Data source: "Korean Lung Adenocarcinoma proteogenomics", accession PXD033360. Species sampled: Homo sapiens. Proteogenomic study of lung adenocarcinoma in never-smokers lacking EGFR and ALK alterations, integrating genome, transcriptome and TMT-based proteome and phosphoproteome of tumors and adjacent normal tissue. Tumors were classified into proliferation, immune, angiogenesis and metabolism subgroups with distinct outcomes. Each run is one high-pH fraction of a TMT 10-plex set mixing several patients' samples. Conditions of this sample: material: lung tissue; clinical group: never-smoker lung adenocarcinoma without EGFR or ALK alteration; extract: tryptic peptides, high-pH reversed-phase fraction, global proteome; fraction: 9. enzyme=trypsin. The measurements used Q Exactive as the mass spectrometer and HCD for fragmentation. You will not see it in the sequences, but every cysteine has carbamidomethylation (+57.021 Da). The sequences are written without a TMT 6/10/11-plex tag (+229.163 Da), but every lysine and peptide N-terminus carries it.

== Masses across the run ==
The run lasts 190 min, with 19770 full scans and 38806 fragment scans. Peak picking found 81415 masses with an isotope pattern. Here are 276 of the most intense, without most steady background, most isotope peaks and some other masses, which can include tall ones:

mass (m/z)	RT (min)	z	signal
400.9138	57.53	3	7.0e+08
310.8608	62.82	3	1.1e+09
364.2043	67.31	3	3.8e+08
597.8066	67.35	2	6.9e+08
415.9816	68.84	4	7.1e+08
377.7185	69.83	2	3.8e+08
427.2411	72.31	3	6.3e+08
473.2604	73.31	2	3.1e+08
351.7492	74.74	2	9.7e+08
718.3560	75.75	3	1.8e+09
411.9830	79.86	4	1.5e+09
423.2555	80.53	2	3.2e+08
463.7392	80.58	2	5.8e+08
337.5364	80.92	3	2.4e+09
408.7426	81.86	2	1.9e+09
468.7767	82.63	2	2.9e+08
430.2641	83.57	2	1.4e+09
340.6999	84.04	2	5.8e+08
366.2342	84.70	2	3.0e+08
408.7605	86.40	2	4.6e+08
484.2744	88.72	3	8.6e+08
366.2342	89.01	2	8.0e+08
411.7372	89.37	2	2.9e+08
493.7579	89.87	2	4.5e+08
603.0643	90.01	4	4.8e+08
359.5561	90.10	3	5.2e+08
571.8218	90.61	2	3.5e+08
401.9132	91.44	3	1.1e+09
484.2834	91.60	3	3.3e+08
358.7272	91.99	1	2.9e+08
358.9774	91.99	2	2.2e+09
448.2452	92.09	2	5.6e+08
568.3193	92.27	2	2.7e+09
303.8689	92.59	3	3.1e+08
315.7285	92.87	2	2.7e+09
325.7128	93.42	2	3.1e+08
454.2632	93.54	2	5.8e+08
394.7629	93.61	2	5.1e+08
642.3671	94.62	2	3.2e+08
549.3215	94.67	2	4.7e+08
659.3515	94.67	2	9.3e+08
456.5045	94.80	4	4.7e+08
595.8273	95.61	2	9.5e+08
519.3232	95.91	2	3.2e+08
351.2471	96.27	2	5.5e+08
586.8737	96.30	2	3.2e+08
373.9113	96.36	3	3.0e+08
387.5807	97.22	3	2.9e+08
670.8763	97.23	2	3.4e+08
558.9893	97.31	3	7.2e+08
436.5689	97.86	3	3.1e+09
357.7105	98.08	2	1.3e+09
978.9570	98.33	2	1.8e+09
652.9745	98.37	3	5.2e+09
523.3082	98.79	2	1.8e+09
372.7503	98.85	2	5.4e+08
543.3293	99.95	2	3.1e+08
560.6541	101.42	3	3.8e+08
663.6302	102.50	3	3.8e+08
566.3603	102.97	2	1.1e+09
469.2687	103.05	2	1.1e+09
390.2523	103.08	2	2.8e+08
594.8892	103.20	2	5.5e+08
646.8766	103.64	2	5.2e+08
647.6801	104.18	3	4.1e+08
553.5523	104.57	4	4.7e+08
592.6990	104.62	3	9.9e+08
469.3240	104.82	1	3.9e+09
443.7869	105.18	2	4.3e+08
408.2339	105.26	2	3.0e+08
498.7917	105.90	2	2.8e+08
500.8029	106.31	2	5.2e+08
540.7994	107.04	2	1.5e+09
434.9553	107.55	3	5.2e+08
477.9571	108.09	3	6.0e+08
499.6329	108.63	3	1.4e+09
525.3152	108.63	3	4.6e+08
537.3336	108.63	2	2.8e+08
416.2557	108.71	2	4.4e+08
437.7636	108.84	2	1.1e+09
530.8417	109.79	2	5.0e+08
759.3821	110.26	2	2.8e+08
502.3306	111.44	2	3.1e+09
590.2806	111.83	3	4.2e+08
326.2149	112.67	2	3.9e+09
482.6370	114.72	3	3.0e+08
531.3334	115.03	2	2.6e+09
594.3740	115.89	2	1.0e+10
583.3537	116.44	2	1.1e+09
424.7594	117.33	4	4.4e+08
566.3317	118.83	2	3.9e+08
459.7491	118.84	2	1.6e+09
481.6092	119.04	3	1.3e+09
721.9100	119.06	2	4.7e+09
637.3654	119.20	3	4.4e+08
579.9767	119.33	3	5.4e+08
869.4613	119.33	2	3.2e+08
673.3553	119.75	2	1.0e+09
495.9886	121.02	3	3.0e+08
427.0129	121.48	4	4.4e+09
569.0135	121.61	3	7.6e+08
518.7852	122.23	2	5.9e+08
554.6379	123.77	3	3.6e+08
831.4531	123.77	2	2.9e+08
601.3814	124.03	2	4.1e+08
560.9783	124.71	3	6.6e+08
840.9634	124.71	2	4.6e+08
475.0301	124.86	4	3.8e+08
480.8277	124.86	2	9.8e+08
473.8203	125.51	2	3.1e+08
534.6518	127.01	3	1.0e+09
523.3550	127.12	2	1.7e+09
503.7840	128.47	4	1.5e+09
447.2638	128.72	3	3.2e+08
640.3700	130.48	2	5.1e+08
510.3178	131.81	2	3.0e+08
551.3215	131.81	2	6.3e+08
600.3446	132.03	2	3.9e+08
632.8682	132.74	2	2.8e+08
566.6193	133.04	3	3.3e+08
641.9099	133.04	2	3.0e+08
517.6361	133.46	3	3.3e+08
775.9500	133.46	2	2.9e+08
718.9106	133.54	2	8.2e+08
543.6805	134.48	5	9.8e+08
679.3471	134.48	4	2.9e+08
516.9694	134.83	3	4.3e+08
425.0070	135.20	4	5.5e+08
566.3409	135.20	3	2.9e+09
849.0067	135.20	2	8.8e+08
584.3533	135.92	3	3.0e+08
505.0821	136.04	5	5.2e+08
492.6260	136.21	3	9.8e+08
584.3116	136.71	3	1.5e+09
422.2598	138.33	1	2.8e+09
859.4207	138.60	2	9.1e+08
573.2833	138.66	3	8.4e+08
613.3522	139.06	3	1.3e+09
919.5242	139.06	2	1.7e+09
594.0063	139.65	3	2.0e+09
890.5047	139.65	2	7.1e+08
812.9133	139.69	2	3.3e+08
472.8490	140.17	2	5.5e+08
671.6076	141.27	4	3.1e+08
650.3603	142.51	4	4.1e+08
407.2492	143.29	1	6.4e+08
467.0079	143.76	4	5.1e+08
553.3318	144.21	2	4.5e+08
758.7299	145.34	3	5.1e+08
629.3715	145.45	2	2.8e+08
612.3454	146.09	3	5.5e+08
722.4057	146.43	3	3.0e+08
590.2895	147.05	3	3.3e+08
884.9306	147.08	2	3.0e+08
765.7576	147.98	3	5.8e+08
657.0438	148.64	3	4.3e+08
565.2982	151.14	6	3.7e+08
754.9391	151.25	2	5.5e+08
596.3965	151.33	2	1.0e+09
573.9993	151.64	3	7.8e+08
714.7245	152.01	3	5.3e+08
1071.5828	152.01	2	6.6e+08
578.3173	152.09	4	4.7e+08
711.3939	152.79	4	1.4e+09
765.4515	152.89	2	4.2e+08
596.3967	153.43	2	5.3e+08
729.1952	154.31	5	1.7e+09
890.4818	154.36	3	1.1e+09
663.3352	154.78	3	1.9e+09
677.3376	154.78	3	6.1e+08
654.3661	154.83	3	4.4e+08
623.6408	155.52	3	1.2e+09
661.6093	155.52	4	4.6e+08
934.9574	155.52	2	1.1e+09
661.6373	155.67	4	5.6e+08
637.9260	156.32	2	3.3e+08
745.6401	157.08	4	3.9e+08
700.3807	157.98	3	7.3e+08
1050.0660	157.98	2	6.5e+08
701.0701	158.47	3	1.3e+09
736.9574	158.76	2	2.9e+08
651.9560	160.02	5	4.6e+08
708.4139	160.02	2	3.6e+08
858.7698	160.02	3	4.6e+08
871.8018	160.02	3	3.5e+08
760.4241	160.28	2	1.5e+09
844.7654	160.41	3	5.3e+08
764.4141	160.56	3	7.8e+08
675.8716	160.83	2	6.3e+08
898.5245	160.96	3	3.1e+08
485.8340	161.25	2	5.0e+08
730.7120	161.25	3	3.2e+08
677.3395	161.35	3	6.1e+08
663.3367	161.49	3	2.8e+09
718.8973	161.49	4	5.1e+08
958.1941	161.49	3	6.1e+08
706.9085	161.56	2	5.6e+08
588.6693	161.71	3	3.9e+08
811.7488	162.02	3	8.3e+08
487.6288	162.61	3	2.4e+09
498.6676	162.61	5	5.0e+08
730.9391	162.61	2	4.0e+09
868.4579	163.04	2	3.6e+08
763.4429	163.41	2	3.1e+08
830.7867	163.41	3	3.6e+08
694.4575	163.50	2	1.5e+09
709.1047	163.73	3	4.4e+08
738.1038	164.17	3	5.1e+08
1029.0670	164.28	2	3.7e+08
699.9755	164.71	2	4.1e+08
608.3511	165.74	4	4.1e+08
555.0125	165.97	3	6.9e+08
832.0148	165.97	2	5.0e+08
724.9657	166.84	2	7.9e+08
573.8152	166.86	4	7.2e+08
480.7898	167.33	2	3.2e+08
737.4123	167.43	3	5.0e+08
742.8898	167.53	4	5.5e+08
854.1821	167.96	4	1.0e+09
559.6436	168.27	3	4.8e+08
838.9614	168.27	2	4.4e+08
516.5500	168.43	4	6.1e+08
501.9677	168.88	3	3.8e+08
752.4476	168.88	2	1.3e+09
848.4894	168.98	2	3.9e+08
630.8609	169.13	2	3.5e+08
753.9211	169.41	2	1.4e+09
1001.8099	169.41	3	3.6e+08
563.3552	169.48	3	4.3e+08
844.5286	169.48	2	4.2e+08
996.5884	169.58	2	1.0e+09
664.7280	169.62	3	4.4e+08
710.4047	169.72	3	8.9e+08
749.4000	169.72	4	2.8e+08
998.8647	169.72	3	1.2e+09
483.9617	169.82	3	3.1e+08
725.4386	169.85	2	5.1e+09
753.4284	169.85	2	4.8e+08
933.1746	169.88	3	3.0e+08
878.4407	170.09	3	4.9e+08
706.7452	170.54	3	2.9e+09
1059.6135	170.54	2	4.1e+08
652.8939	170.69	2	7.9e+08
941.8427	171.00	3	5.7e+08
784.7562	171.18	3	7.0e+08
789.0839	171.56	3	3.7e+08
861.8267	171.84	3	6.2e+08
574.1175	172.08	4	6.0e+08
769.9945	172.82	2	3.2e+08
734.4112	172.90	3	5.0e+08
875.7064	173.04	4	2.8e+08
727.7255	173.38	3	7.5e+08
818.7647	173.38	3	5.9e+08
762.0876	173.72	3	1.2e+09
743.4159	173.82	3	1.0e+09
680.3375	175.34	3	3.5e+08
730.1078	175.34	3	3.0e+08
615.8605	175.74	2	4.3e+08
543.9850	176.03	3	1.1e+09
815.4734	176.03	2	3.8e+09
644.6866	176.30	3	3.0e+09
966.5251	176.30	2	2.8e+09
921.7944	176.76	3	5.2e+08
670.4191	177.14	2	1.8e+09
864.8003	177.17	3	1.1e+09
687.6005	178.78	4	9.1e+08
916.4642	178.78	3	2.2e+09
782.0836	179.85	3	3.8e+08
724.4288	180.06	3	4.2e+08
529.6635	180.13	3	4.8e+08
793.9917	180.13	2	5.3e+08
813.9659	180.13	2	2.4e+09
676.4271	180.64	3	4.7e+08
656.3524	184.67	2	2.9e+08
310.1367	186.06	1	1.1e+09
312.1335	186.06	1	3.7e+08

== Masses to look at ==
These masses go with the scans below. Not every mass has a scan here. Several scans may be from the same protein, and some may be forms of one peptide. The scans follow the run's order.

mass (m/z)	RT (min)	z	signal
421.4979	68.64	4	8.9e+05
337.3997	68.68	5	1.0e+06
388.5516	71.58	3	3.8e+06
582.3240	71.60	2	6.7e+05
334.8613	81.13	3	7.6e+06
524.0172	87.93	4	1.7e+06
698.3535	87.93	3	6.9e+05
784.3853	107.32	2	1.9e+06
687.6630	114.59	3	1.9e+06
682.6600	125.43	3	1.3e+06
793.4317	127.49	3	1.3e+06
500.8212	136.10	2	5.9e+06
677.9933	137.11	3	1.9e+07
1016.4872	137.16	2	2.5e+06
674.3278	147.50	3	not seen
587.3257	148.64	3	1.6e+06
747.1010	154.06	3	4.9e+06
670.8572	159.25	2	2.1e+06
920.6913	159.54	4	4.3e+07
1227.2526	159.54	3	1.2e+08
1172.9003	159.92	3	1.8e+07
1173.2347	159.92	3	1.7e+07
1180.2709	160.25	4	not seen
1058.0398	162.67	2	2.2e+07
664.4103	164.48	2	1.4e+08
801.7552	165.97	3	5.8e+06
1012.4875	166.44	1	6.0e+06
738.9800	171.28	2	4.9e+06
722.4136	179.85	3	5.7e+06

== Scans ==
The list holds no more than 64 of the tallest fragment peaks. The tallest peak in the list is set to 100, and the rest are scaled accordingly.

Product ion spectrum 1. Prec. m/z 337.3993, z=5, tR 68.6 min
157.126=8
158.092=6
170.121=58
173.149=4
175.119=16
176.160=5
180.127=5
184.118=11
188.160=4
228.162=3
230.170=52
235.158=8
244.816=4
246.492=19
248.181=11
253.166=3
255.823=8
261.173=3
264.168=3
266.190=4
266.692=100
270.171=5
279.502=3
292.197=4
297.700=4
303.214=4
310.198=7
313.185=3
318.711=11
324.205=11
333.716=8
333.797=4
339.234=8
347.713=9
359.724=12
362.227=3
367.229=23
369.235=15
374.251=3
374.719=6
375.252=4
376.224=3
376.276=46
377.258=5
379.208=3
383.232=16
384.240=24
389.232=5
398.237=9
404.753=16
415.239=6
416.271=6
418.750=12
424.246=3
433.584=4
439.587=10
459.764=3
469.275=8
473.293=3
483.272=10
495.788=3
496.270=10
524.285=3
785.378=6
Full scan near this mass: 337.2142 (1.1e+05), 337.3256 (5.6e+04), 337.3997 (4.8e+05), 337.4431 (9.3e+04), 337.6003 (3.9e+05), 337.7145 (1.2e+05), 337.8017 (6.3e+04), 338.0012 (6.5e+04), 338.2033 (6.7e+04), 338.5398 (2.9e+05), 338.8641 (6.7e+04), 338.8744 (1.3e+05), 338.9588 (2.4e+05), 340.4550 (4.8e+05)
Ions assigned: 266.692 [y2^2+], 230.170 [tag ion], 367.229 [b1], 175.119 [y1], 383.232 [b4^2+], 418.750 [b5^2+], 359.724 [y4^2+], 324.205 [y3^2+], 184.118 [b1^2+], 318.711 [b3^2+], 483.272 [b6^2+], 439.587 [y9^3+], 255.823 [b4^3+], 339.234 [a1], 310.198 [b3-NH3^2+], 415.239 [y5-H2O^2+], 374.719 [b4-NH3^2+], 158.092 [y1-NH3], 333.797 [precursor-H2O^5+], 424.246 [y5^2+], 524.285 [y7^2+], 473.293 [DK internal], 279.502 [b5^3+], 459.764 [y6^2+]
Proposed sequence: HLREAEADKR
ID confidence: firm
Close rivals: -
Protein: Laminin subunit alpha-3 (LAMA3, Q16787)

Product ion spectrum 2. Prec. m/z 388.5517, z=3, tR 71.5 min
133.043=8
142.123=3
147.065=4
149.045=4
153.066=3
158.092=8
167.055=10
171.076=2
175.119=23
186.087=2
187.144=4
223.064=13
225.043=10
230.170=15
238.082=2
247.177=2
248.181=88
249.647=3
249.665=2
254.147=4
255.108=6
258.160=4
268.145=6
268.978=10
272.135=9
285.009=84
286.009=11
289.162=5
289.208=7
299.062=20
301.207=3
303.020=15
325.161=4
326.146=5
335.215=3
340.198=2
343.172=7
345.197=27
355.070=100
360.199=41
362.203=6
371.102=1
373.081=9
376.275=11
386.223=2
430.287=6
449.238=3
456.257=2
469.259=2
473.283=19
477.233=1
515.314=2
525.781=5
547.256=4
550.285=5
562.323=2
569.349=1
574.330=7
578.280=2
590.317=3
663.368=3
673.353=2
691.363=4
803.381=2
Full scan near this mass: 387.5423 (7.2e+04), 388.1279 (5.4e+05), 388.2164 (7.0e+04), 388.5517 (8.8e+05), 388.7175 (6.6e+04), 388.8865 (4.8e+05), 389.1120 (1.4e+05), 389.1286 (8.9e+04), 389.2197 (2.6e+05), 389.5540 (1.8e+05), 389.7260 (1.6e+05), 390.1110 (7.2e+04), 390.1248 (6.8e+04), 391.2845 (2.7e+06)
Ions assigned: 360.199 [y3], 175.119 [y1], 473.283 [y4], 230.170 [tag ion], 272.135 [y2-NH3], 158.092 [y1-NH3], 133.043 [imm. C(cam)], 343.172 [y3-NH3], 574.330 [y5], 430.287 [b2], 289.162 [y2], 691.363 [b4], 590.317 [b3], 663.368 [a4], 562.323 [a3], 803.381 [y7-H2O], 673.353 [b4-H2O], 456.257 [y4-NH3]
Proposed sequence: ISCTIANR
ID confidence: firm
Close rivals: -
Protein: Fibronectin (FN1, P02751)

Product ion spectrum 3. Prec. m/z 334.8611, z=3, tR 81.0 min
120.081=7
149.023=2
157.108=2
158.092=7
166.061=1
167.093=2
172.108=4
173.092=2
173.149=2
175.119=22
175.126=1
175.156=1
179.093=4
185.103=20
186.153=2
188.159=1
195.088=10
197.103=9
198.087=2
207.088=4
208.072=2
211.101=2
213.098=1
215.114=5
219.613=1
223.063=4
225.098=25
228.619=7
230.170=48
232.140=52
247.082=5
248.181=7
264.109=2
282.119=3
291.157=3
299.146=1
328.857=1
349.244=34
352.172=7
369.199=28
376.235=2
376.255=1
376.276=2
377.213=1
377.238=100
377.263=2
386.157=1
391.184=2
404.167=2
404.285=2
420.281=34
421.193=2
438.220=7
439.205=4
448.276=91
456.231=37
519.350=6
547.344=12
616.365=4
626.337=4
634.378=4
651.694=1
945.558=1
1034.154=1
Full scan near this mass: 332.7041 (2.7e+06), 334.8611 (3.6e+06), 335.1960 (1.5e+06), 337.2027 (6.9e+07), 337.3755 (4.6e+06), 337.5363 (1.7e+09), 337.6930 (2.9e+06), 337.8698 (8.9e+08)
Ions assigned: 377.238 [b1], 448.276 [b2], 232.140 [y2], 230.170 [tag ion], 456.231 [y4], 420.281 [a2], 349.244 [a1], 369.199 [y3], 225.098 [SH internal], 175.119 [y1], 185.103 [y3^2+], 547.344 [b3], 195.088 [HG internal], 197.103 [SH-CO internal], 120.081 [imm. F], 158.092 [y1-NH3], 438.220 [y4-H2O], 228.619 [y4^2+], 352.172 [y3-NH3], 519.350 [a3], 215.114 [y2-NH3], 439.205 [y4-NH3], 626.337 [y6], 616.365 [b4-H2O], 634.378 [b4], 207.088 [SH-H2O internal], 282.119 [SHG internal], 264.109 [SHG-H2O internal], 167.093 [HG-CO internal], 157.108 [y1-H2O], 377.213 [b5-H2O^2+], 328.857 [precursor-H2O^3+], 219.613 [y4-H2O^2+]
Proposed sequence: FAVSHGR
ID confidence: firm
Close rivals: -
Protein: Fibronectin (FN1, P02751)

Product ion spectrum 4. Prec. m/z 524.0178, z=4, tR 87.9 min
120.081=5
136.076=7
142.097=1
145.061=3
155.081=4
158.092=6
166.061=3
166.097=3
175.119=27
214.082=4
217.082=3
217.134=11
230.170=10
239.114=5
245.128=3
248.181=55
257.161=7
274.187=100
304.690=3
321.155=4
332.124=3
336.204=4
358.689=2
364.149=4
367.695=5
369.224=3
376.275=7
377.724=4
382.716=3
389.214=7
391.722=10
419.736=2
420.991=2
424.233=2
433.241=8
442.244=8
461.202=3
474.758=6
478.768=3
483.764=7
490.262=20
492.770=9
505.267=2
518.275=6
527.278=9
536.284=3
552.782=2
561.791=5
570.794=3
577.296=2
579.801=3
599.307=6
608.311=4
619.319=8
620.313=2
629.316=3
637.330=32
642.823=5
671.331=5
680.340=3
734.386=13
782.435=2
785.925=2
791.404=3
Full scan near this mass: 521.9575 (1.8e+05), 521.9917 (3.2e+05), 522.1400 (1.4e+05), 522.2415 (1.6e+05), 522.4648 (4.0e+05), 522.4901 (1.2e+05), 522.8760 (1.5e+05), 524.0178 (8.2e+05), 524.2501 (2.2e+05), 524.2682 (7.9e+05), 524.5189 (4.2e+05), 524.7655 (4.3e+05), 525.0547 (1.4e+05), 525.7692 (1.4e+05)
Ions assigned: 274.187 [y2], 637.330 [y5], 175.119 [y1], 490.262 [y4], 734.386 [y6], 217.134 [PF-CO internal], 391.722 [b5^2+], 230.170 [tag ion], 527.278 [b8-H2O^2+], 492.770 [b7^2+], 619.319 [y5-H2O], 442.244 [b6^2+], 433.241 [b6-H2O^2+], 389.214 [y3], 483.764 [b7-H2O^2+], 257.161 [y2-NH3], 158.092 [y1-NH3], 599.307 [b10-H2O^2+], 367.695 [y6^2+], 642.823 [b11-H2O^2+], 671.331 [b12-H2O^2+], 120.081 [imm. F], 155.081 [GP internal], 608.311 [b10^2+], 364.149 [FTD internal], 245.128 [PF internal], 791.404 [y7], 680.340 [b12^2+], 536.284 [b8^2+], 461.202 [PFTD internal], 145.061 [SG internal], 570.794 [b9-H2O^2+], 579.801 [b9^2+], 217.082 [TD internal], 382.716 [b5-H2O^2+], 782.435 [b5], 358.689 [y6-H2O^2+]
Proposed sequence: HTSVQTTSSGSGPFTDVR
ID confidence: firm
Close rivals: -
Protein: Fibronectin (FN1, P02751)

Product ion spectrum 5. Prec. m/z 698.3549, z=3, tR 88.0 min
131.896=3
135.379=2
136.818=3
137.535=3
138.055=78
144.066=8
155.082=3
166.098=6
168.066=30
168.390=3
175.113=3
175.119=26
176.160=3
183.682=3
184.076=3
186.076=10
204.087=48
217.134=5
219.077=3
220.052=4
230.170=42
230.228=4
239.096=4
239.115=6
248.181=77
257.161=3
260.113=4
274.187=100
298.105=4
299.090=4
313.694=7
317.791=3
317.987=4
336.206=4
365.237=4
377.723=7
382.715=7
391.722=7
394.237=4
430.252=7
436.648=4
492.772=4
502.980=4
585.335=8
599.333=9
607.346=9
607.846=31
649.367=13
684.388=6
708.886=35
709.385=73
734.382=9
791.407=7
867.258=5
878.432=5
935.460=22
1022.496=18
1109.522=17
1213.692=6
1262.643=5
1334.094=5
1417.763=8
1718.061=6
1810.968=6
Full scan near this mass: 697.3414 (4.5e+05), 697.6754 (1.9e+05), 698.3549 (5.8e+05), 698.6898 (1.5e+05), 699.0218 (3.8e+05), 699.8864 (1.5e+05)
The same neutral mass as scan 4, in a different charge state and at about the same time. The peaks in common include scan 4's b5^2+, b7^2+, y1, y2, y6 and y7.
Ions assigned: 274.187 [y2], 230.170 [tag ion], 175.119 [y1], 935.460 [y9], 1022.496 [y10], 1109.522 [y11], 734.382 [y6], 791.407 [y7], 391.722 [b5^2+], 382.715 [b5-H2O^2+], 878.432 [y8], 492.772 [b7^2+], 257.161 [y2-NH3]
Proposed sequence: HTSVQTTSSGSGPFTDVR
ID confidence: firm
Close rivals: -
Protein: Fibronectin (FN1, P02751)

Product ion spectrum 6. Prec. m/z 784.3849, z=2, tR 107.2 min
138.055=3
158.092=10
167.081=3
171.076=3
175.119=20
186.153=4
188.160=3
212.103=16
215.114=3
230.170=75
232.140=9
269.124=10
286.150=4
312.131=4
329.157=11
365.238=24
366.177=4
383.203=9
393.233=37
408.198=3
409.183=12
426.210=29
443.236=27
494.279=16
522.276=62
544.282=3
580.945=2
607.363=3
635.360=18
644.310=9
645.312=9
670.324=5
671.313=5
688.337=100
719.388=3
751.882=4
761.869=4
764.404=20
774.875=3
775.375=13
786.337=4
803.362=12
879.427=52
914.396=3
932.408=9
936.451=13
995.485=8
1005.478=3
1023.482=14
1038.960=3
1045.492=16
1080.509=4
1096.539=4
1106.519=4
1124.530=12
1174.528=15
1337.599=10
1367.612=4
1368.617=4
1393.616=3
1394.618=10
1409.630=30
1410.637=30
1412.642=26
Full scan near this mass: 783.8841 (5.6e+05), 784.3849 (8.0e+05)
Ions assigned: 688.337 [y7], 230.170 [tag ion], 522.276 [b2], 879.427 [b5], 393.233 [b1], 426.210 [y4-NH3], 443.236 [y4], 365.238 [a1], 175.119 [y1], 764.404 [b4], 635.360 [b3], 212.103 [PN internal], 494.279 [a2], 1045.492 [y10], 1174.528 [y11], 1023.482 [b7], 775.375 [precursor-NH3^2+], 936.451 [b6], 803.362 [y8], 1124.530 [b8], 329.157 [y3-NH3], 269.124 [PNG internal], 158.092 [y1-NH3], 232.140 [y2], 932.408 [y9], 995.485 [a7], 671.313 [y7-NH3], 670.324 [y7-H2O], 1106.519 [b8-H2O], 1096.539 [a8], 786.337 [y8-NH3], 215.114 [y2-NH3], 544.282 [y5], 1005.478 [b7-H2O], 774.875 [precursor-H2O^2+], 607.363 [a3], 914.396 [y9-H2O]
Proposed sequence: YEIEDGSTPNGR as its M+1 isotope
ID confidence: firm
Close rivals: -
Protein: Laminin subunit alpha-3 (LAMA3, Q16787)

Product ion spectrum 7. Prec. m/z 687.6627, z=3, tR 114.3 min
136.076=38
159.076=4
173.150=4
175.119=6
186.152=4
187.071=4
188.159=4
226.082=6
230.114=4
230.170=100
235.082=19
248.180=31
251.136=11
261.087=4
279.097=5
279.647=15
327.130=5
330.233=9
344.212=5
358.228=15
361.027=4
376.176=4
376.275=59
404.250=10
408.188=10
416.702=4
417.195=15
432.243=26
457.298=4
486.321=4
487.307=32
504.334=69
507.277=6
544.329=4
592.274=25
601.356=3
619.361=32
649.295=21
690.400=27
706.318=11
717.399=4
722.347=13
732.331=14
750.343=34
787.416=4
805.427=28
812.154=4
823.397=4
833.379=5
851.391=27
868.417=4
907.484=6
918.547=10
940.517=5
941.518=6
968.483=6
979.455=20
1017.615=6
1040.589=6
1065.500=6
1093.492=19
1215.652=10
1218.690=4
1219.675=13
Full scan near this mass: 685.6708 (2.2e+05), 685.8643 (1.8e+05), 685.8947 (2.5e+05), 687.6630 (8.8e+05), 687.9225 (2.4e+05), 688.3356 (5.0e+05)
Ions assigned: 230.170 [tag ion], 504.334 [y2], 376.275 [y1], 136.076 [imm. Y], 750.343 [b4], 619.361 [y3], 487.307 [y2-NH3], 805.427 [y5], 851.391 [b5], 690.400 [y4], 432.243 [b1], 592.274 [b2], 649.295 [b3], 979.455 [b6], 1093.492 [b7], 732.331 [b4-H2O], 722.347 [a4], 404.250 [a1], 1065.500 [y7-NH3], 968.483 [y6], 833.379 [b5-H2O], 279.097 [YD internal], 823.397 [a5], 486.321 [y2-H2O], 187.071 [DA internal], 230.114 [TQ internal], 159.076 [GT internal], 787.416 [y5-H2O], 601.356 [y3-H2O]
Proposed sequence: W(+15.99)CGTTQNYDADQK
ID confidence: good
Close rivals: -
Protein: Fibronectin (FN1, P02751)

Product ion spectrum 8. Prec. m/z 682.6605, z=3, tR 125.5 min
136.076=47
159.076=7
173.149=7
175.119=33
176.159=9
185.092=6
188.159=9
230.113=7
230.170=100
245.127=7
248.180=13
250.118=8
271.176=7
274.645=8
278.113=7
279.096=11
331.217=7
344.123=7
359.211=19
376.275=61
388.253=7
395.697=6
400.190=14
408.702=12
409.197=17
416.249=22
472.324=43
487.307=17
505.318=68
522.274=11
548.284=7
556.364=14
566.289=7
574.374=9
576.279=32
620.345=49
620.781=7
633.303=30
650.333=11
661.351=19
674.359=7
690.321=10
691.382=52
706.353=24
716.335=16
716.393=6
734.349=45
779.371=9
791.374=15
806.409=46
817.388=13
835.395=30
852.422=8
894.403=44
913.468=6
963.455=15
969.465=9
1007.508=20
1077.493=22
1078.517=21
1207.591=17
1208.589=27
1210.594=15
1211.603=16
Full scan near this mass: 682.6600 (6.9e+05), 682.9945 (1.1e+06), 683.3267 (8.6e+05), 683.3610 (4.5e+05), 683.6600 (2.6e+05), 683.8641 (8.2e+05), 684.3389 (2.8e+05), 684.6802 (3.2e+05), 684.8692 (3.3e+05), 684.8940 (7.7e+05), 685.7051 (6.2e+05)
Ions assigned: 230.170 [tag ion], 505.318 [y2], 376.275 [y1], 691.382 [y4], 620.345 [y3], 136.076 [imm. Y], 806.409 [y5], 734.349 [b4], 576.279 [b2], 633.303 [b3], 835.395 [b5], 706.353 [a4], 416.249 [b1], 1077.493 [b7], 487.307 [y2-H2O], 716.335 [b4-H2O], 963.455 [b6], 817.388 [b5-H2O], 279.096 [YD internal], 969.465 [y6], 250.118 [NY-CO internal], 388.253 [a1], 674.359 [y4-NH3], 278.113 [NY internal], 159.076 [GT internal], 548.284 [a2], 230.113 [TQ internal]
Proposed sequence: WCGTTQNYDADQ(+0.98)K
ID confidence: firm
Close rivals: -
Protein: Fibronectin (FN1, P02751)

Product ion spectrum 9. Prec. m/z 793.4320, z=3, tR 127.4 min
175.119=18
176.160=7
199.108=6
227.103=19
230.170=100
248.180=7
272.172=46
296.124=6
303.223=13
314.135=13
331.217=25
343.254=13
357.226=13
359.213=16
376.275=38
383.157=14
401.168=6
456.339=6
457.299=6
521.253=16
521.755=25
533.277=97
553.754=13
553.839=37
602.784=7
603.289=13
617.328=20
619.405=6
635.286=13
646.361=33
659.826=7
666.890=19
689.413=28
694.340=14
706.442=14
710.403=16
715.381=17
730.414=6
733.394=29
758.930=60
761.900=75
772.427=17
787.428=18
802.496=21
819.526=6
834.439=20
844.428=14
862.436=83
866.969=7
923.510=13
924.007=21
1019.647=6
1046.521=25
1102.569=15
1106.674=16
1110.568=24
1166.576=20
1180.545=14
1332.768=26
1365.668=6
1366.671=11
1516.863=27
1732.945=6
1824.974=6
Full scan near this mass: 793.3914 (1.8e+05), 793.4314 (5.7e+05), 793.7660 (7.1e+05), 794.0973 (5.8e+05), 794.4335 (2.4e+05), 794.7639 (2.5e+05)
Ions assigned: 230.170 [tag ion], 533.277 [b3], 862.436 [b6], 758.930 [y12^2+], 376.275 [y1], 553.839 [y8^2+], 646.361 [b4], 733.394 [b5], 689.413 [y4-NH3], 1516.863 [y12], 1332.768 [y10], 1046.521 [b8], 331.217 [b1], 802.496 [y5-NH3], 924.007 [y15^2+ 13C], 834.439 [a6], 227.103 [EP internal], 666.890 [y10^2+], 787.428 [precursor-H2O^3+], 715.381 [b5-H2O], 710.403 [y11^2+], 1106.674 [y8], 706.442 [y4], 844.428 [b6-H2O], 923.510 [y15^2+], 314.135 [SEP internal], 303.223 [a1], 866.969 [y14^2+], 401.168 [SEPS internal], 819.526 [y5], 199.108 [EP-CO internal], 296.124 [SEP-H2O internal], 619.405 [y3], 1019.647 [y7]
Proposed sequence: TSDISEPSPESSILSSRK
ID confidence: firm
Close rivals: -
Protein: Calmin (CLMN, Q96JQ2)

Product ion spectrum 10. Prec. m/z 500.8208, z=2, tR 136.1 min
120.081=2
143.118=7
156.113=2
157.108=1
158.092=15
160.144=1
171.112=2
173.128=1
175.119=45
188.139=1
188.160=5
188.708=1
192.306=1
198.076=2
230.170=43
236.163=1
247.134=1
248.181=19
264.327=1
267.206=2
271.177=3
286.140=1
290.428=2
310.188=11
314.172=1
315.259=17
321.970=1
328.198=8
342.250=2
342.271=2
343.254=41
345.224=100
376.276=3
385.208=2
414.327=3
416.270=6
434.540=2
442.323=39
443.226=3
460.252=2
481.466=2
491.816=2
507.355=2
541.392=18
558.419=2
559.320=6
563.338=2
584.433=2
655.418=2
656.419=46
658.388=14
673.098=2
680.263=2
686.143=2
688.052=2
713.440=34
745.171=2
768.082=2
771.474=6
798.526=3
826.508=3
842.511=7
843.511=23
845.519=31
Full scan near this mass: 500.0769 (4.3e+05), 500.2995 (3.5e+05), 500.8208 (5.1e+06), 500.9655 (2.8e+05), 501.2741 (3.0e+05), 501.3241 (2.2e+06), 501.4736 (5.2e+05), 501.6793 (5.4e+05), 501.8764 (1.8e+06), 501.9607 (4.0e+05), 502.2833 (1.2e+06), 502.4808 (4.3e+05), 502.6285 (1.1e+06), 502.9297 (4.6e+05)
Ions assigned: 345.224 [y3], 656.419 [b4], 175.119 [y1], 230.170 [tag ion], 343.254 [b1], 442.323 [b2], 713.440 [b5], 541.392 [b3], 315.259 [a1], 158.092 [y1-NH3], 658.388 [y6], 328.198 [y3-NH3], 143.118 [GL-CO internal], 559.320 [y5], 414.327 [a2], 443.226 [y4-NH3], 271.177 [y2-NH3], 491.816 [precursor-H2O^2+], 460.252 [y4], 385.208 [VDGL internal], 171.112 [GL internal], 314.172 [VVD internal], 286.140 [DGL internal], 157.108 [y1-H2O]
Proposed sequence: LVVDGLR
ID confidence: firm
Close rivals: -
Protein: Laminin subunit alpha-3 (LAMA3, Q16787)

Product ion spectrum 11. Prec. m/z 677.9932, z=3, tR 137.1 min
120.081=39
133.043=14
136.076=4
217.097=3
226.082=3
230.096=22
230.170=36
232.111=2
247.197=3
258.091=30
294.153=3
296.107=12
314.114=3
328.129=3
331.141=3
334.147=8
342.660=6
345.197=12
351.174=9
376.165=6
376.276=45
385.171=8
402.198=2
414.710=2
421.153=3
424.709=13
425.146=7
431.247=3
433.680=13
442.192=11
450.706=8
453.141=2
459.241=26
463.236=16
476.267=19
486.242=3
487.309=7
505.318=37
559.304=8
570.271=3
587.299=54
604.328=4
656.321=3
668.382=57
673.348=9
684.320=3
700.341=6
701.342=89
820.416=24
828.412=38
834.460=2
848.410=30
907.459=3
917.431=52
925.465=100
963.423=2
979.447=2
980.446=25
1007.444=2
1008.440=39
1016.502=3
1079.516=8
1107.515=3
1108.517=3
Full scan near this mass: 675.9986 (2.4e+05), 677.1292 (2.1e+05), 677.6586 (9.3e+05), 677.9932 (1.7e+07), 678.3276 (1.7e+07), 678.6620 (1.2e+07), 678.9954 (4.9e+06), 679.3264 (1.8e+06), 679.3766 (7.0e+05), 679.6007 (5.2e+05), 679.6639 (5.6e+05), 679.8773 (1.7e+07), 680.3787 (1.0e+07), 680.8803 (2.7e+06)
Ions assigned: 925.465 [y5], 701.342 [b4], 668.382 [y3], 587.299 [b3], 376.276 [y1], 1008.440 [b6], 120.081 [imm. F], 828.412 [y4], 505.318 [y2], 230.170 [tag ion], 848.410 [b5], 258.091 [PC internal], 459.241 [b2], 980.446 [a6], 820.416 [a5], 230.096 [PC-CO internal], 463.236 [y5^2+], 133.043 [imm. C(cam)], 345.197 [b1], 673.348 [a4], 559.304 [a3], 1079.516 [a7], 487.309 [y2-H2O], 136.076 [imm. Y], 570.271 [b3-NH3], 421.153 [PCY internal], 684.320 [b4-NH3], 907.459 [y5-H2O], 431.247 [a2], 1108.517 [b7 13C], 1107.515 [b7], 414.710 [y4^2+], 453.141 [CYE internal]
Proposed sequence: DNQNFCVPCYEK
ID confidence: firm
Close rivals: -
Protein: Four and a half LIM domains protein 2 (FHL2, Q14192)

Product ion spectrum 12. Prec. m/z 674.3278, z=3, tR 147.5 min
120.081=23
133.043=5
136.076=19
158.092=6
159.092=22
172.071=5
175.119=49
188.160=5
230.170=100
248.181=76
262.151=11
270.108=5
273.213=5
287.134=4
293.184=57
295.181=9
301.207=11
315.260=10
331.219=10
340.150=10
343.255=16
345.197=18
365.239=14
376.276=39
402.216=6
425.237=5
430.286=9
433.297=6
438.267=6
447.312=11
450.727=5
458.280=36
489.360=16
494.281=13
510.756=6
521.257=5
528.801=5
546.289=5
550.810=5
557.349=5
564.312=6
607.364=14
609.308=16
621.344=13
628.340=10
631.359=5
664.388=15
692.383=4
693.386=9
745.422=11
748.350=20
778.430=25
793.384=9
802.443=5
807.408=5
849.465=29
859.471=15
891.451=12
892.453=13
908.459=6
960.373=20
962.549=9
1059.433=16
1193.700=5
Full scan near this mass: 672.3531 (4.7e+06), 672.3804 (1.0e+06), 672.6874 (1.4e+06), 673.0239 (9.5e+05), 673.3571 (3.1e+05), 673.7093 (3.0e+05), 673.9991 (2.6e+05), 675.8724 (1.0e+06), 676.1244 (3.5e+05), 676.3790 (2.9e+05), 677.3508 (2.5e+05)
Ions assigned: 230.170 [tag ion], 175.119 [y1], 849.465 [b6], 778.430 [b5], 960.373 [y8], 136.076 [imm. Y], 1059.433 [y9], 664.388 [b4], 607.364 [b3], 494.281 [b2], 262.151 [y2], 331.219 [b1], 962.549 [b7], 158.092 [y1-NH3], 133.043 [imm. C(cam)]
Proposed sequence: TYLGNALVCTCYGGSR
ID confidence: firm
Close rivals: -
Protein: Fibronectin (FN1, P02751)

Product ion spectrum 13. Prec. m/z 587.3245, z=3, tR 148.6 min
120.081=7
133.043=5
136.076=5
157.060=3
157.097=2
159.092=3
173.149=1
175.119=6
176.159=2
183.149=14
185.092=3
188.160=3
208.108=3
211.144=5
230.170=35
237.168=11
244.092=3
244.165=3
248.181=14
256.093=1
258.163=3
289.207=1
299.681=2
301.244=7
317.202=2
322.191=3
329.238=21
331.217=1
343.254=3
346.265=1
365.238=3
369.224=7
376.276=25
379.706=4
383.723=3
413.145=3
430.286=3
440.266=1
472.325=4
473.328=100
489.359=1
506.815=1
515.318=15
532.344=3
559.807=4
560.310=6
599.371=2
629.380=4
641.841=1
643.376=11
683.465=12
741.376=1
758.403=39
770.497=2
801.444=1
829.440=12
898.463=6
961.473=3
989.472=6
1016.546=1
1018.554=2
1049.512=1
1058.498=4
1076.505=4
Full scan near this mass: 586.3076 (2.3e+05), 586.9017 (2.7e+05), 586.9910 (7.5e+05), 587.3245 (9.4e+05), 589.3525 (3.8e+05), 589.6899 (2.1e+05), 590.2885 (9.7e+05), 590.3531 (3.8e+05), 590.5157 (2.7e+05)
Ions assigned: 473.328 [y2], 758.403 [b4], 230.170 [tag ion], 376.276 [y1], 329.238 [b1], 515.318 [b2], 183.149 [PL-CO internal], 829.440 [b5], 683.465 [y4], 643.376 [b3], 237.168 [y2^2+], 301.244 [a1], 989.472 [b6], 133.043 [imm. C(cam)], 211.144 [PL internal], 1058.498 [b7-H2O], 1076.505 [b7], 961.473 [a6], 244.092 [QD internal], 159.092 [imm. W], 185.092 [SP internal], 770.497 [y5], 157.097 [SP-CO internal], 801.444 [a5], 741.376 [b4-NH3]
Proposed sequence: VWQDACSPLPK as its M+1 isotope
ID confidence: firm
Close rivals: -
Protein: Laminin subunit alpha-3 (LAMA3, Q16787)

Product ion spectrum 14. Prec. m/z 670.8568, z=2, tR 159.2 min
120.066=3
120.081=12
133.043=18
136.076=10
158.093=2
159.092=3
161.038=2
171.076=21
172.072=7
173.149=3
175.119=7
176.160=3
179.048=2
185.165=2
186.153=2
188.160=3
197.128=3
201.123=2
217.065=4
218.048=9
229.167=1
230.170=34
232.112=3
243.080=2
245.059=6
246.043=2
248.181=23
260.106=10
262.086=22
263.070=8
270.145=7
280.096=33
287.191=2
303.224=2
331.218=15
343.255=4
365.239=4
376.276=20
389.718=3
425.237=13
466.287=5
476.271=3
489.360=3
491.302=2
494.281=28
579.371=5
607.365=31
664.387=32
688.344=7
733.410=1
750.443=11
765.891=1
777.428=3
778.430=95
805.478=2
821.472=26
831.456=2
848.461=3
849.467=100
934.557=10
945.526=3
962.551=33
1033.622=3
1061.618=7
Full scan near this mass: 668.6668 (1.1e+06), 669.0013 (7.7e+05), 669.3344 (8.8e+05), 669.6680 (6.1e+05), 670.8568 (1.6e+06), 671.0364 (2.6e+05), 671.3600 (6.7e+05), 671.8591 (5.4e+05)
Compared with scan 12, the neutral mass is about 680.26 Da lighter. Shared peaks include scan 12's b1, b2, b3, b4, b5, b6 and b7.
Ions assigned: 849.467 [b6], 778.430 [b5], 230.170 [tag ion], 962.551 [b7], 280.096 [y2], 664.387 [b4], 607.365 [b3], 494.281 [b2], 821.472 [a6], 262.086 [y2-H2O], 133.043 [imm. C(cam)], 331.218 [b1], 934.557 [a7], 136.076 [imm. Y], 260.106 [VC internal], 1061.618 [b8], 172.072 [GN internal], 466.287 [a2], 579.371 [a3], 945.526 [b7-NH3], 120.066 [y1], 232.112 [VC-CO internal], 476.271 [b2-H2O], 1033.622 [a8], 303.224 [a1], 831.456 [b6-H2O]
Proposed sequence: TYLGNALVCT
ID confidence: firm
Close rivals: -
Protein: Fibronectin (FN1, P02751)

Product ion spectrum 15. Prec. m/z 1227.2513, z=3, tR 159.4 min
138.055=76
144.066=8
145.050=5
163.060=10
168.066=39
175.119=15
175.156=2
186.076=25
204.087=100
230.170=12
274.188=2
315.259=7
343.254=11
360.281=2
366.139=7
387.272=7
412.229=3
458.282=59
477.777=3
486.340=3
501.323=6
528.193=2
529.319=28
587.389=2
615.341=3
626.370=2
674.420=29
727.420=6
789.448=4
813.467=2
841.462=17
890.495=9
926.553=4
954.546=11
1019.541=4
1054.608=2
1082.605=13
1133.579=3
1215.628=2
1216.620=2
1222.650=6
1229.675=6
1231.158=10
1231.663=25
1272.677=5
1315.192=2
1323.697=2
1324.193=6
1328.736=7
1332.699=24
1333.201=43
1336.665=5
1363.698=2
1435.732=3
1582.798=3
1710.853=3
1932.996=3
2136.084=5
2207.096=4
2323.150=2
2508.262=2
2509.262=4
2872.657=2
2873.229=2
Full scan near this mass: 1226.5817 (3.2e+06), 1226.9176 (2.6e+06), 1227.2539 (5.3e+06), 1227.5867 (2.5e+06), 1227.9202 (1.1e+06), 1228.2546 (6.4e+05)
Ions assigned: 204.087 [HexNAc oxonium], 138.055 [HexNAc fragment oxonium], 458.282 [b2], 1333.201 [Y1^2+ 13C], 168.066 [HexNAc-2H2O oxonium], 674.420 [y6], 529.319 [b3], 1231.663 [Y0^2+ 13C], 186.076 [HexNAc-H2O oxonium], 1332.699 [Y1^2+], 841.462 [b6], 175.119 [y1], 1082.605 [b8], 230.170 [tag ion], 343.254 [b1], 954.546 [b7], 1231.158 [Y0^2+], 890.495 [y8], 144.066 [HexNAc fragment oxonium], 387.272 [y3], 315.259 [a1], 366.139 [HexHexNAc oxonium], 1328.736 [b10], 727.420 [b5], 1229.675 [b9], 501.323 [a3], 789.448 [y7], 926.553 [a7], 1019.541 [y9], 486.340 [y4], 1133.579 [y10], 1932.996 [y17], 274.188 [y2], 587.389 [y5], 1054.608 [a8], 813.467 [a6], 528.193 [Hex2HexNAc oxonium], 1215.628 [y11-NH3], 626.370 [b4]
Proposed sequence: LDAPTNLQFVN(+1216.42)ETDSTVLVR as its M+2 isotope
ID confidence: good
Close rivals: -
Protein: Fibronectin (FN1, P02751)

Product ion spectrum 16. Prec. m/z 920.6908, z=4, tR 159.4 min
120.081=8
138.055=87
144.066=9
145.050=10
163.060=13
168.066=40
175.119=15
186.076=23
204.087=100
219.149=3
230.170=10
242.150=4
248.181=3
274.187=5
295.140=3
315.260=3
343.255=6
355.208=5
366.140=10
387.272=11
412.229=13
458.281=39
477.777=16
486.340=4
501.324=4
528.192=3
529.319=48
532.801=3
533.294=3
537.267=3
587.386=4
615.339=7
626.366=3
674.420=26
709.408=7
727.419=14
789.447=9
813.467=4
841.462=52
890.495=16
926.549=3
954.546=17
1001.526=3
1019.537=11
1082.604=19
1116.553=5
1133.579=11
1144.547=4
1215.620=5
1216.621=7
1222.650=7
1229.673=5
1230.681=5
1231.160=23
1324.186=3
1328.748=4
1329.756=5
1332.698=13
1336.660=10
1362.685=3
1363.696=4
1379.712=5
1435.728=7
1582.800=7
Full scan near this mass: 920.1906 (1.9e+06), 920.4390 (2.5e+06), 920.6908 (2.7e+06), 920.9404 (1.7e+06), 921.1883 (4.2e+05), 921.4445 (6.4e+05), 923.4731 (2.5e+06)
Ions assigned: 204.087 [HexNAc oxonium], 138.055 [HexNAc fragment oxonium], 841.462 [b6], 529.319 [b3], 168.066 [HexNAc-2H2O oxonium], 458.281 [b2], 674.420 [y6], 186.076 [HexNAc-H2O oxonium], 1231.160 [Y0^2+], 1082.604 [b8], 954.546 [b7], 890.495 [y8], 175.119 [y1], 727.419 [b5], 1332.698 [Y1^2+], 387.272 [y3], 1133.579 [y10], 1019.537 [y9], 230.170 [tag ion], 366.140 [HexHexNAc oxonium], 789.447 [y7], 144.066 [HexNAc fragment oxonium], 120.081 [imm. F], 709.408 [b5-H2O], 1216.621 [y11-NH3 13C], 343.255 [b1], 1379.712 [y12], 1230.681 [b9 13C], 1229.673 [b9], 274.187 [y2], 1215.620 [y11-NH3], 1116.553 [y10-NH3], 1329.756 [b10 13C], 501.324 [a3], 486.340 [y4], 242.150 [LQ internal], 587.386 [y5], 1328.748 [b10], 1363.696 [y12-NH3 13C], 813.467 [a6], 1001.526 [y9-H2O], 315.260 [a1], 528.192 [Hex2HexNAc oxonium], 926.549 [a7], 1362.685 [y12-NH3], 626.366 [b4]
Proposed sequence: LDAPTNLQFVN(+1216.42)ETDSTVLVR as its M+2 isotope
ID confidence: good
Close rivals: -
Protein: Fibronectin (FN1, P02751)

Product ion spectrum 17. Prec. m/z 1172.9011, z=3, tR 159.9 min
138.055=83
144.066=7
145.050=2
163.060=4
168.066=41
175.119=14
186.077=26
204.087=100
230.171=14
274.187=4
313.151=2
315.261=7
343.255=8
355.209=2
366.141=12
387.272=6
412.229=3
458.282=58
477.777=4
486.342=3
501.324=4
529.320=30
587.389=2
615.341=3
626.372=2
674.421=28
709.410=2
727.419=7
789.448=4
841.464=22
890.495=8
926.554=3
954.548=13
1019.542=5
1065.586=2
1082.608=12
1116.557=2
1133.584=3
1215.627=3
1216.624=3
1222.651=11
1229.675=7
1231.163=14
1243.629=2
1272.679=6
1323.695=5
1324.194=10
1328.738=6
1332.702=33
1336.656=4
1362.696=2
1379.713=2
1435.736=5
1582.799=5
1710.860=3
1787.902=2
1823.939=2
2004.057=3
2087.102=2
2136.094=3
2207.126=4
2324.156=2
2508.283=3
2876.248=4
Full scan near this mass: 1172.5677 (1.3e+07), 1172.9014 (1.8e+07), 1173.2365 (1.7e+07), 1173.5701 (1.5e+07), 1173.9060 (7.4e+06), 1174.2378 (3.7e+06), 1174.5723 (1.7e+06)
Ions assigned: 204.087 [HexNAc oxonium], 138.055 [HexNAc fragment oxonium], 458.282 [b2], 168.066 [HexNAc-2H2O oxonium], 1332.702 [Y1^2+], 529.320 [b3], 674.421 [y6], 186.077 [HexNAc-H2O oxonium], 841.464 [b6], 1231.163 [Y0^2+], 175.119 [y1], 230.171 [tag ion], 954.548 [b7], 1082.608 [b8], 366.141 [HexHexNAc oxonium], 343.255 [b1], 890.495 [y8], 727.419 [b5], 144.066 [HexNAc fragment oxonium], 1229.675 [b9], 315.261 [a1], 387.272 [y3], 1328.738 [b10], 1019.542 [y9], 274.187 [y2], 501.324 [a3], 789.448 [y7], 926.554 [a7], 1133.584 [y10], 2004.057 [y18], 486.342 [y4], 1216.624 [y11-NH3 13C], 1215.627 [y11-NH3], 1362.696 [y12-NH3], 1379.713 [y12], 626.372 [b4], 1787.902 [b14], 313.151 [PTN internal], 1116.557 [y10-NH3], 587.389 [y5], 709.410 [b5-H2O], 1065.586 [b8-NH3]
Proposed sequence: LDAPTNLQFVN(+1054.37)ETDSTVLVR as its M+1 isotope
ID confidence: good
Close rivals: -
Protein: Fibronectin (FN1, P02751)

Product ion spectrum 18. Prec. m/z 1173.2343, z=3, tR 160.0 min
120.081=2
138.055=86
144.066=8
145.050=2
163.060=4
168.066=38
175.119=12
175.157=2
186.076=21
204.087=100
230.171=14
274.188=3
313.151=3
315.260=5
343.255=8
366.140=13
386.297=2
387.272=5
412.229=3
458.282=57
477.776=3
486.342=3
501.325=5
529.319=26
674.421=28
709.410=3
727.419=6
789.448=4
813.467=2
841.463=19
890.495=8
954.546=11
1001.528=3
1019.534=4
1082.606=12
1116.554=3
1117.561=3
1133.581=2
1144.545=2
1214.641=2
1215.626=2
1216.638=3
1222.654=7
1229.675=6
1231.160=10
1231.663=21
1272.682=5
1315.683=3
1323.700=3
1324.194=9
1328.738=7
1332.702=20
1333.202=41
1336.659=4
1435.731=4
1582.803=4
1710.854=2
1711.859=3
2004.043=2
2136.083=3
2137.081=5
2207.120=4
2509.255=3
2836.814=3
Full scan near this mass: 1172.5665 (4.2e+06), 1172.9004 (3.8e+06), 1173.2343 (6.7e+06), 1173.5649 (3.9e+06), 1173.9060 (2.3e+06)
Ions assigned: 204.087 [HexNAc oxonium], 138.055 [HexNAc fragment oxonium], 458.282 [b2], 1333.202 [Y1^2+ 13C], 168.066 [HexNAc-2H2O oxonium], 674.421 [y6], 529.319 [b3], 186.076 [HexNAc-H2O oxonium], 1231.663 [Y0^2+ 13C], 1332.702 [Y1^2+], 841.463 [b6], 230.171 [tag ion], 366.140 [HexHexNAc oxonium], 1082.606 [b8], 175.119 [y1], 954.546 [b7], 1231.160 [Y0^2+], 343.255 [b1], 144.066 [HexNAc fragment oxonium], 890.495 [y8], 1328.738 [b10], 1229.675 [b9], 727.419 [b5], 387.272 [y3], 315.260 [a1], 501.325 [a3], 1019.534 [y9], 789.448 [y7], 274.188 [y2], 486.342 [y4], 1117.561 [y10-NH3 13C], 709.410 [b5-H2O], 1216.638 [y11-NH3 13C], 313.151 [PTN internal], 1116.554 [y10-NH3], 1001.528 [y9-H2O], 813.467 [a6], 1133.581 [y10], 120.081 [imm. F], 1214.641 [y11-H2O], 2004.043 [y18], 1215.626 [y11-NH3]
Proposed sequence: LDAPTNLQFVN(+1054.37)ETDSTVLVR as its M+2 isotope
ID confidence: good
Close rivals: -
Protein: Fibronectin (FN1, P02751)

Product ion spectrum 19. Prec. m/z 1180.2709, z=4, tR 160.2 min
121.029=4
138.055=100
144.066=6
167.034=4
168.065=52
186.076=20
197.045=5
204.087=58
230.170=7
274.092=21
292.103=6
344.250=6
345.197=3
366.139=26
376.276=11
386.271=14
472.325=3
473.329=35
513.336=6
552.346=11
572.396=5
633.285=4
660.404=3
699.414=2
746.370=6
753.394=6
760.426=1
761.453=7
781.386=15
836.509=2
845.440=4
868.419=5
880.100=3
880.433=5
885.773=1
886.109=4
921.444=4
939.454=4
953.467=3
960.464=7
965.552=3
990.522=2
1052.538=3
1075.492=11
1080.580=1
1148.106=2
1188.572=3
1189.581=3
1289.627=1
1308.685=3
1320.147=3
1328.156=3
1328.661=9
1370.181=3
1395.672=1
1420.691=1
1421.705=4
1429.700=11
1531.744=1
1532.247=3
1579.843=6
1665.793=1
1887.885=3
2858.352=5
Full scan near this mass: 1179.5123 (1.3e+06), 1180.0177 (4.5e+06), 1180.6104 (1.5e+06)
Ions assigned: 138.055 [HexNAc fragment oxonium], 204.087 [HexNAc oxonium], 168.065 [HexNAc-2H2O oxonium], 366.139 [HexHexNAc oxonium], 186.076 [HexNAc-H2O oxonium], 1075.492 [b7], 376.276 [y1], 1429.700 [Y1^2+], 1328.661 [Y0^2+ 13C], 230.170 [tag ion], 761.453 [y4], 960.464 [b6], 144.066 [HexNAc fragment oxonium], 513.336 [y2], 746.370 [b4], 633.285 [b3], 845.440 [b5], 886.109 [Y0^3+ 13C], 953.467 [Y1^3+], 1328.156 [Y0^2+], 345.197 [b1], 1189.581 [b8 13C], 660.404 [y3], 1188.572 [b8], 990.522 [y6], 885.773 [Y0^3+], 1665.793 [b12], 1289.627 [b9]
Proposed sequence: DQCIVDDITYNVNDTFHK carrying about 2061 Da of N-glycan of unsettled composition, taking the precursor as the M+2 isotope peak
ID confidence: good
Close rivals: -
Protein: Fibronectin (FN1, P02751)

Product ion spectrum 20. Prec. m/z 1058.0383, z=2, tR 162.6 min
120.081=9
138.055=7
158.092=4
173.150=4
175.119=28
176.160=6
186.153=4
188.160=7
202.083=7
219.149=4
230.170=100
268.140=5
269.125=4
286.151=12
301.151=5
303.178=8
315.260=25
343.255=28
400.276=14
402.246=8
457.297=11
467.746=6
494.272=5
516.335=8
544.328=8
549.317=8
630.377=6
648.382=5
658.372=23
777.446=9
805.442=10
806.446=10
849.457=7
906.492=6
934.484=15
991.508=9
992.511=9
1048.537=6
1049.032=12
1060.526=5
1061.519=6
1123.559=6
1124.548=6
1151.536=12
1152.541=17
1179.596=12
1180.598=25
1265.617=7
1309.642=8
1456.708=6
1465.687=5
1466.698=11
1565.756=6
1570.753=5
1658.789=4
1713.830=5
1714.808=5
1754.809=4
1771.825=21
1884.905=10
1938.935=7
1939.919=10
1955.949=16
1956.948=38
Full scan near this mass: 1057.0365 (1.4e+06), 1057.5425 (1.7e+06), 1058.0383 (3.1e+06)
Ions assigned: 230.170 [tag ion], 175.119 [y1], 343.255 [b1], 315.260 [a1], 658.372 [b5], 1771.825 [y16], 1152.541 [b9 13C], 934.484 [b7], 400.276 [b2], 1049.032 [precursor-NH3^2+], 286.151 [y2-NH3], 1151.536 [b9], 1466.698 [b12], 457.297 [b3], 806.446 [b6 13C], 805.442 [b6], 1939.919 [b16], 120.081 [imm. F], 992.511 [b8 13C], 991.508 [b8], 777.446 [a6], 544.328 [b4], 303.178 [y2], 516.335 [a4], 402.246 [y3], 1309.642 [y11], 549.317 [y4], 202.083 [SN internal], 1048.537 [precursor-H2O^2+], 1456.708 [y12], 1123.559 [y9], 630.377 [a5], 1565.756 [b13], 906.492 [a7], 1570.753 [y13], 1714.808 [y15], 648.382 [y5], 1754.809 [y16-NH3], 158.092 [y1-NH3]
Proposed sequence: LGGSNFEGCISN(+0.98)VFVQR as its M+1 isotope
ID confidence: good
Close rivals: -
Protein: Laminin subunit alpha-3 (LAMA3, Q16787)

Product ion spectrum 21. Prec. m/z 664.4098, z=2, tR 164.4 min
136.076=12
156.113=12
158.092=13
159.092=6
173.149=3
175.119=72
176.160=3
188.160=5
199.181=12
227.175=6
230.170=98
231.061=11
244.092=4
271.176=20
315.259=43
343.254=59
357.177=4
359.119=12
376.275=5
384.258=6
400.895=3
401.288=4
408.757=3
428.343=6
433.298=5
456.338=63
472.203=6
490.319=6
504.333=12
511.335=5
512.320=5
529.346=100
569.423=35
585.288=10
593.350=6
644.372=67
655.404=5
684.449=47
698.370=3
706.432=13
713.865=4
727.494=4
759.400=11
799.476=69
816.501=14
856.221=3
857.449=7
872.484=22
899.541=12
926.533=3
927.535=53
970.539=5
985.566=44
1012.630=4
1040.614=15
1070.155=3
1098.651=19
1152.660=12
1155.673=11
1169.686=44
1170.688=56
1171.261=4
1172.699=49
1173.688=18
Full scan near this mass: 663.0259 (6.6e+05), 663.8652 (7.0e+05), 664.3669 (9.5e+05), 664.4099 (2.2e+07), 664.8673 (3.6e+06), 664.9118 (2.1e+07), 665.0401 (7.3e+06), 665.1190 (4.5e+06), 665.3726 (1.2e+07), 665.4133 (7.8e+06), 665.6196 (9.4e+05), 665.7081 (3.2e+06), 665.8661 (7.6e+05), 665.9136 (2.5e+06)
Ions assigned: 529.346 [y4], 230.170 [tag ion], 175.119 [y1], 799.476 [b5], 644.372 [y5], 456.338 [b2], 343.254 [b1], 927.535 [b6], 684.449 [b4], 985.566 [y8], 315.259 [a1], 569.423 [b3], 872.484 [y7], 271.176 [y2-NH3], 1040.614 [b7], 158.092 [y1-NH3], 899.541 [a6], 199.181 [LI-CO internal], 359.119 [DDQ internal], 759.400 [y6], 231.061 [DD internal], 472.203 [IDDQ internal], 227.175 [LI internal], 384.258 [y3-NH3], 428.343 [a2], 511.335 [y4-H2O], 512.320 [y4-NH3], 655.404 [precursor-H2O^2+], 1012.630 [a7], 244.092 [DQ internal], 357.177 [DQL internal], 401.288 [y3]
Proposed sequence: LLIDDQLLR
ID confidence: firm
Close rivals: -
Protein: Laminin subunit alpha-3 (LAMA3, Q16787)

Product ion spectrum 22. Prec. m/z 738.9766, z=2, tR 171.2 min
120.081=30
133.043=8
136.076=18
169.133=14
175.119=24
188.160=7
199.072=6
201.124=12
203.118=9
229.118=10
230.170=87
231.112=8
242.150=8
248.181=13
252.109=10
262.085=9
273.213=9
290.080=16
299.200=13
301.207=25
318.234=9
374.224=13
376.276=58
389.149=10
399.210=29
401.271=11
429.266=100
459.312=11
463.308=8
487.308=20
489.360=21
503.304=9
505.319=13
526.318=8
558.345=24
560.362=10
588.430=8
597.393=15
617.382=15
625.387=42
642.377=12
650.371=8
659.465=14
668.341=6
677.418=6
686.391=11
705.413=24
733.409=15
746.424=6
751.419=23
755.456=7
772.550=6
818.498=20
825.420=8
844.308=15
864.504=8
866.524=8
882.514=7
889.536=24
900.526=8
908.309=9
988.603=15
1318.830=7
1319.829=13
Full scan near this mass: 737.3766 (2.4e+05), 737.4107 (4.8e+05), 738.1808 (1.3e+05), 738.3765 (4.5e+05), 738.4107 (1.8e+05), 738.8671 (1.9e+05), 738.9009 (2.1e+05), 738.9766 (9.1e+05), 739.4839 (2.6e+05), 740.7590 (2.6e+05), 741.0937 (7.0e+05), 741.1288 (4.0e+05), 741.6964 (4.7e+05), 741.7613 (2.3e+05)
Ions assigned: 230.170 [tag ion], 376.276 [y1], 120.081 [imm. F], 889.536 [b7], 558.345 [b4], 705.413 [b5], 489.360 [y2], 818.498 [b6], 487.308 [b3], 988.603 [b8], 659.465 [y4], 374.224 [b2], 459.312 [a3], 242.150 [GLA internal], 588.430 [y3], 772.550 [y5], 677.418 [a5]
Proposed sequence: SGLAFLAVIK
ID confidence: good
Close rivals: -
Protein: Calmin (CLMN, Q96JQ2)

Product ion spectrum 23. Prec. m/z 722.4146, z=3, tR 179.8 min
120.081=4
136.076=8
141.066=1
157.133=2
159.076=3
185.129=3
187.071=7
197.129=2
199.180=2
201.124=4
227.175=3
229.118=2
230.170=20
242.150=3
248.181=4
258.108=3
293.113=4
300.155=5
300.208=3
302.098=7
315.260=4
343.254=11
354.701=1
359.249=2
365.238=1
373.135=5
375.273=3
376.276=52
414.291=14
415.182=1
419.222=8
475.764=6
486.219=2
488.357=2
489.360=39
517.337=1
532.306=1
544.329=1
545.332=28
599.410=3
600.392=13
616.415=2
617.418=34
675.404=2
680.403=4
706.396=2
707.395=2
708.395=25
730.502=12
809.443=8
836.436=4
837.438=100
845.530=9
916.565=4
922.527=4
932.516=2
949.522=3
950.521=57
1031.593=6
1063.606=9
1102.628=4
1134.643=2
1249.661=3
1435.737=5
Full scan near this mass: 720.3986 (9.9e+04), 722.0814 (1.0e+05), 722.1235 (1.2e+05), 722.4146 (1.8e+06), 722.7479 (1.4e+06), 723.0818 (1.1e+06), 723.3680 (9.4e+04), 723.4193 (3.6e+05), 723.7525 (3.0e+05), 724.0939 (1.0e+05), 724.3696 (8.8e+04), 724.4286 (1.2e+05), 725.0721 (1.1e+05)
Ions assigned: 837.438 [b5], 950.521 [b6], 376.276 [y1], 489.360 [y2], 617.418 [y3], 545.332 [b3], 708.395 [b4], 230.170 [tag ion], 414.291 [b2], 600.392 [y3-NH3], 730.502 [y4], 343.254 [b1], 845.530 [y5], 1063.606 [b7], 136.076 [imm. Y], 809.443 [a5], 187.071 [AD internal], 302.098 [DAD internal], 1031.593 [y7], 373.135 [ADAD internal], 300.155 [LAD internal], 1435.737 [b11], 1102.628 [y8], 201.124 [DI-CO internal], 922.527 [a6], 916.565 [y6], 680.403 [a4], 315.260 [a1], 293.113 [YE internal], 159.076 [AD-CO internal], 1249.661 [b9], 599.410 [y3-H2O], 227.175 [LL internal], 242.150 [IQ internal], 185.129 [LA internal], 258.108 [ADA internal], 932.516 [b6-H2O], 1134.643 [b8], 359.249 [y1-NH3], 199.180 [LL-CO internal], 157.133 [LA-CO internal], 229.118 [DI internal], 415.182 [DADI internal], 517.337 [a3]
Proposed sequence: IAMYELLADADIQLK
ID confidence: firm
Close rivals: -
Protein: Laminin subunit alpha-3 (LAMA3, Q16787)

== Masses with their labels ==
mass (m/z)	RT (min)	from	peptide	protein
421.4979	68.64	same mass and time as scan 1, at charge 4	HLREAEADKR	LAMA3
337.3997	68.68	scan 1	HLREAEADKR	LAMA3
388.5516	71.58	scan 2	ISCTIANR	FN1
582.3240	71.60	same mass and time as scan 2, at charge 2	ISCTIANR	FN1
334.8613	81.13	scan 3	FAVSHGR	FN1
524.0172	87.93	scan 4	HTSVQTTSSGSGPFTDVR	FN1
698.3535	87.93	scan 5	HTSVQTTSSGSGPFTDVR	FN1
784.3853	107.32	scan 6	YEIEDGSTPNGR as its M+1 isotope	LAMA3
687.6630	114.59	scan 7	W(+15.99)CGTTQNYDADQK	FN1
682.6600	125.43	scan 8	WCGTTQNYDADQ(+0.98)K	FN1
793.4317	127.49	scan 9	TSDISEPSPESSILSSRK	CLMN
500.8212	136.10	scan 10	LVVDGLR	LAMA3
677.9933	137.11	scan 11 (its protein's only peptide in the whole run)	DNQNFCVPCYEK	FHL2 (rests on one peptide)
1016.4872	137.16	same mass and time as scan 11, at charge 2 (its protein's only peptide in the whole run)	DNQNFCVPCYEK	FHL2 (rests on one peptide)
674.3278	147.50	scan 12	TYLGNALVCTCYGGSR	FN1
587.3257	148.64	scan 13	VWQDACSPLPK as its M+1 isotope	LAMA3
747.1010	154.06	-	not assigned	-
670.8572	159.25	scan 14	TYLGNALVCT	FN1
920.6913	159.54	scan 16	LDAPTNLQFVN(+1216.42)ETDSTVLVR as its M+2 isotope	FN1
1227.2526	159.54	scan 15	LDAPTNLQFVN(+1216.42)ETDSTVLVR as its M+2 isotope	FN1
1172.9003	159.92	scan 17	LDAPTNLQFVN(+1054.37)ETDSTVLVR as its M+1 isotope	FN1
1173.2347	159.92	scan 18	LDAPTNLQFVN(+1054.37)ETDSTVLVR as its M+2 isotope	FN1
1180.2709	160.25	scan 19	DQCIVDDITYNVNDTFHK carrying about 2061 Da of N-glycan of unsettled composition, taking the precursor as the M+2 isotope peak	FN1
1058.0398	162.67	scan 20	LGGSNFEGCISN(+0.98)VFVQR as its M+1 isotope	LAMA3
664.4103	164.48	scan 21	LLIDDQLLR	LAMA3
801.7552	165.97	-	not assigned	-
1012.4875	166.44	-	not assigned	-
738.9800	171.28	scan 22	SGLAFLAVIK	CLMN
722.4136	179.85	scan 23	IAMYELLADADIQLK	LAMA3

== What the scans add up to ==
- Scans 1, 6, 10, 13, 20, 21 and 23: 7 peptides of Laminin subunit alpha-3 (LAMA3, Q16787). These scans cover residues 731-742, 1009-1023, 1988-1997, 2862-2870, 2887-2903, 2969-2979 and 3082-3088 of its 3333 residues.
- Scans 2, 3, 4, 5, 7, 8, 12, 14, 15, 16, 17, 18 and 19: 8 peptides of Fibronectin (FN1, P02751). These scans cover residues 68-83, 133-140, 273-290, 445-457, 516-533, 978-984 and 997-1016 of its 2477 residues.
- Scans 9 and 22: 2 peptides of Calmin (CLMN, Q96JQ2). These scans cover residues 217-226 and 395-412 of its 1002 residues.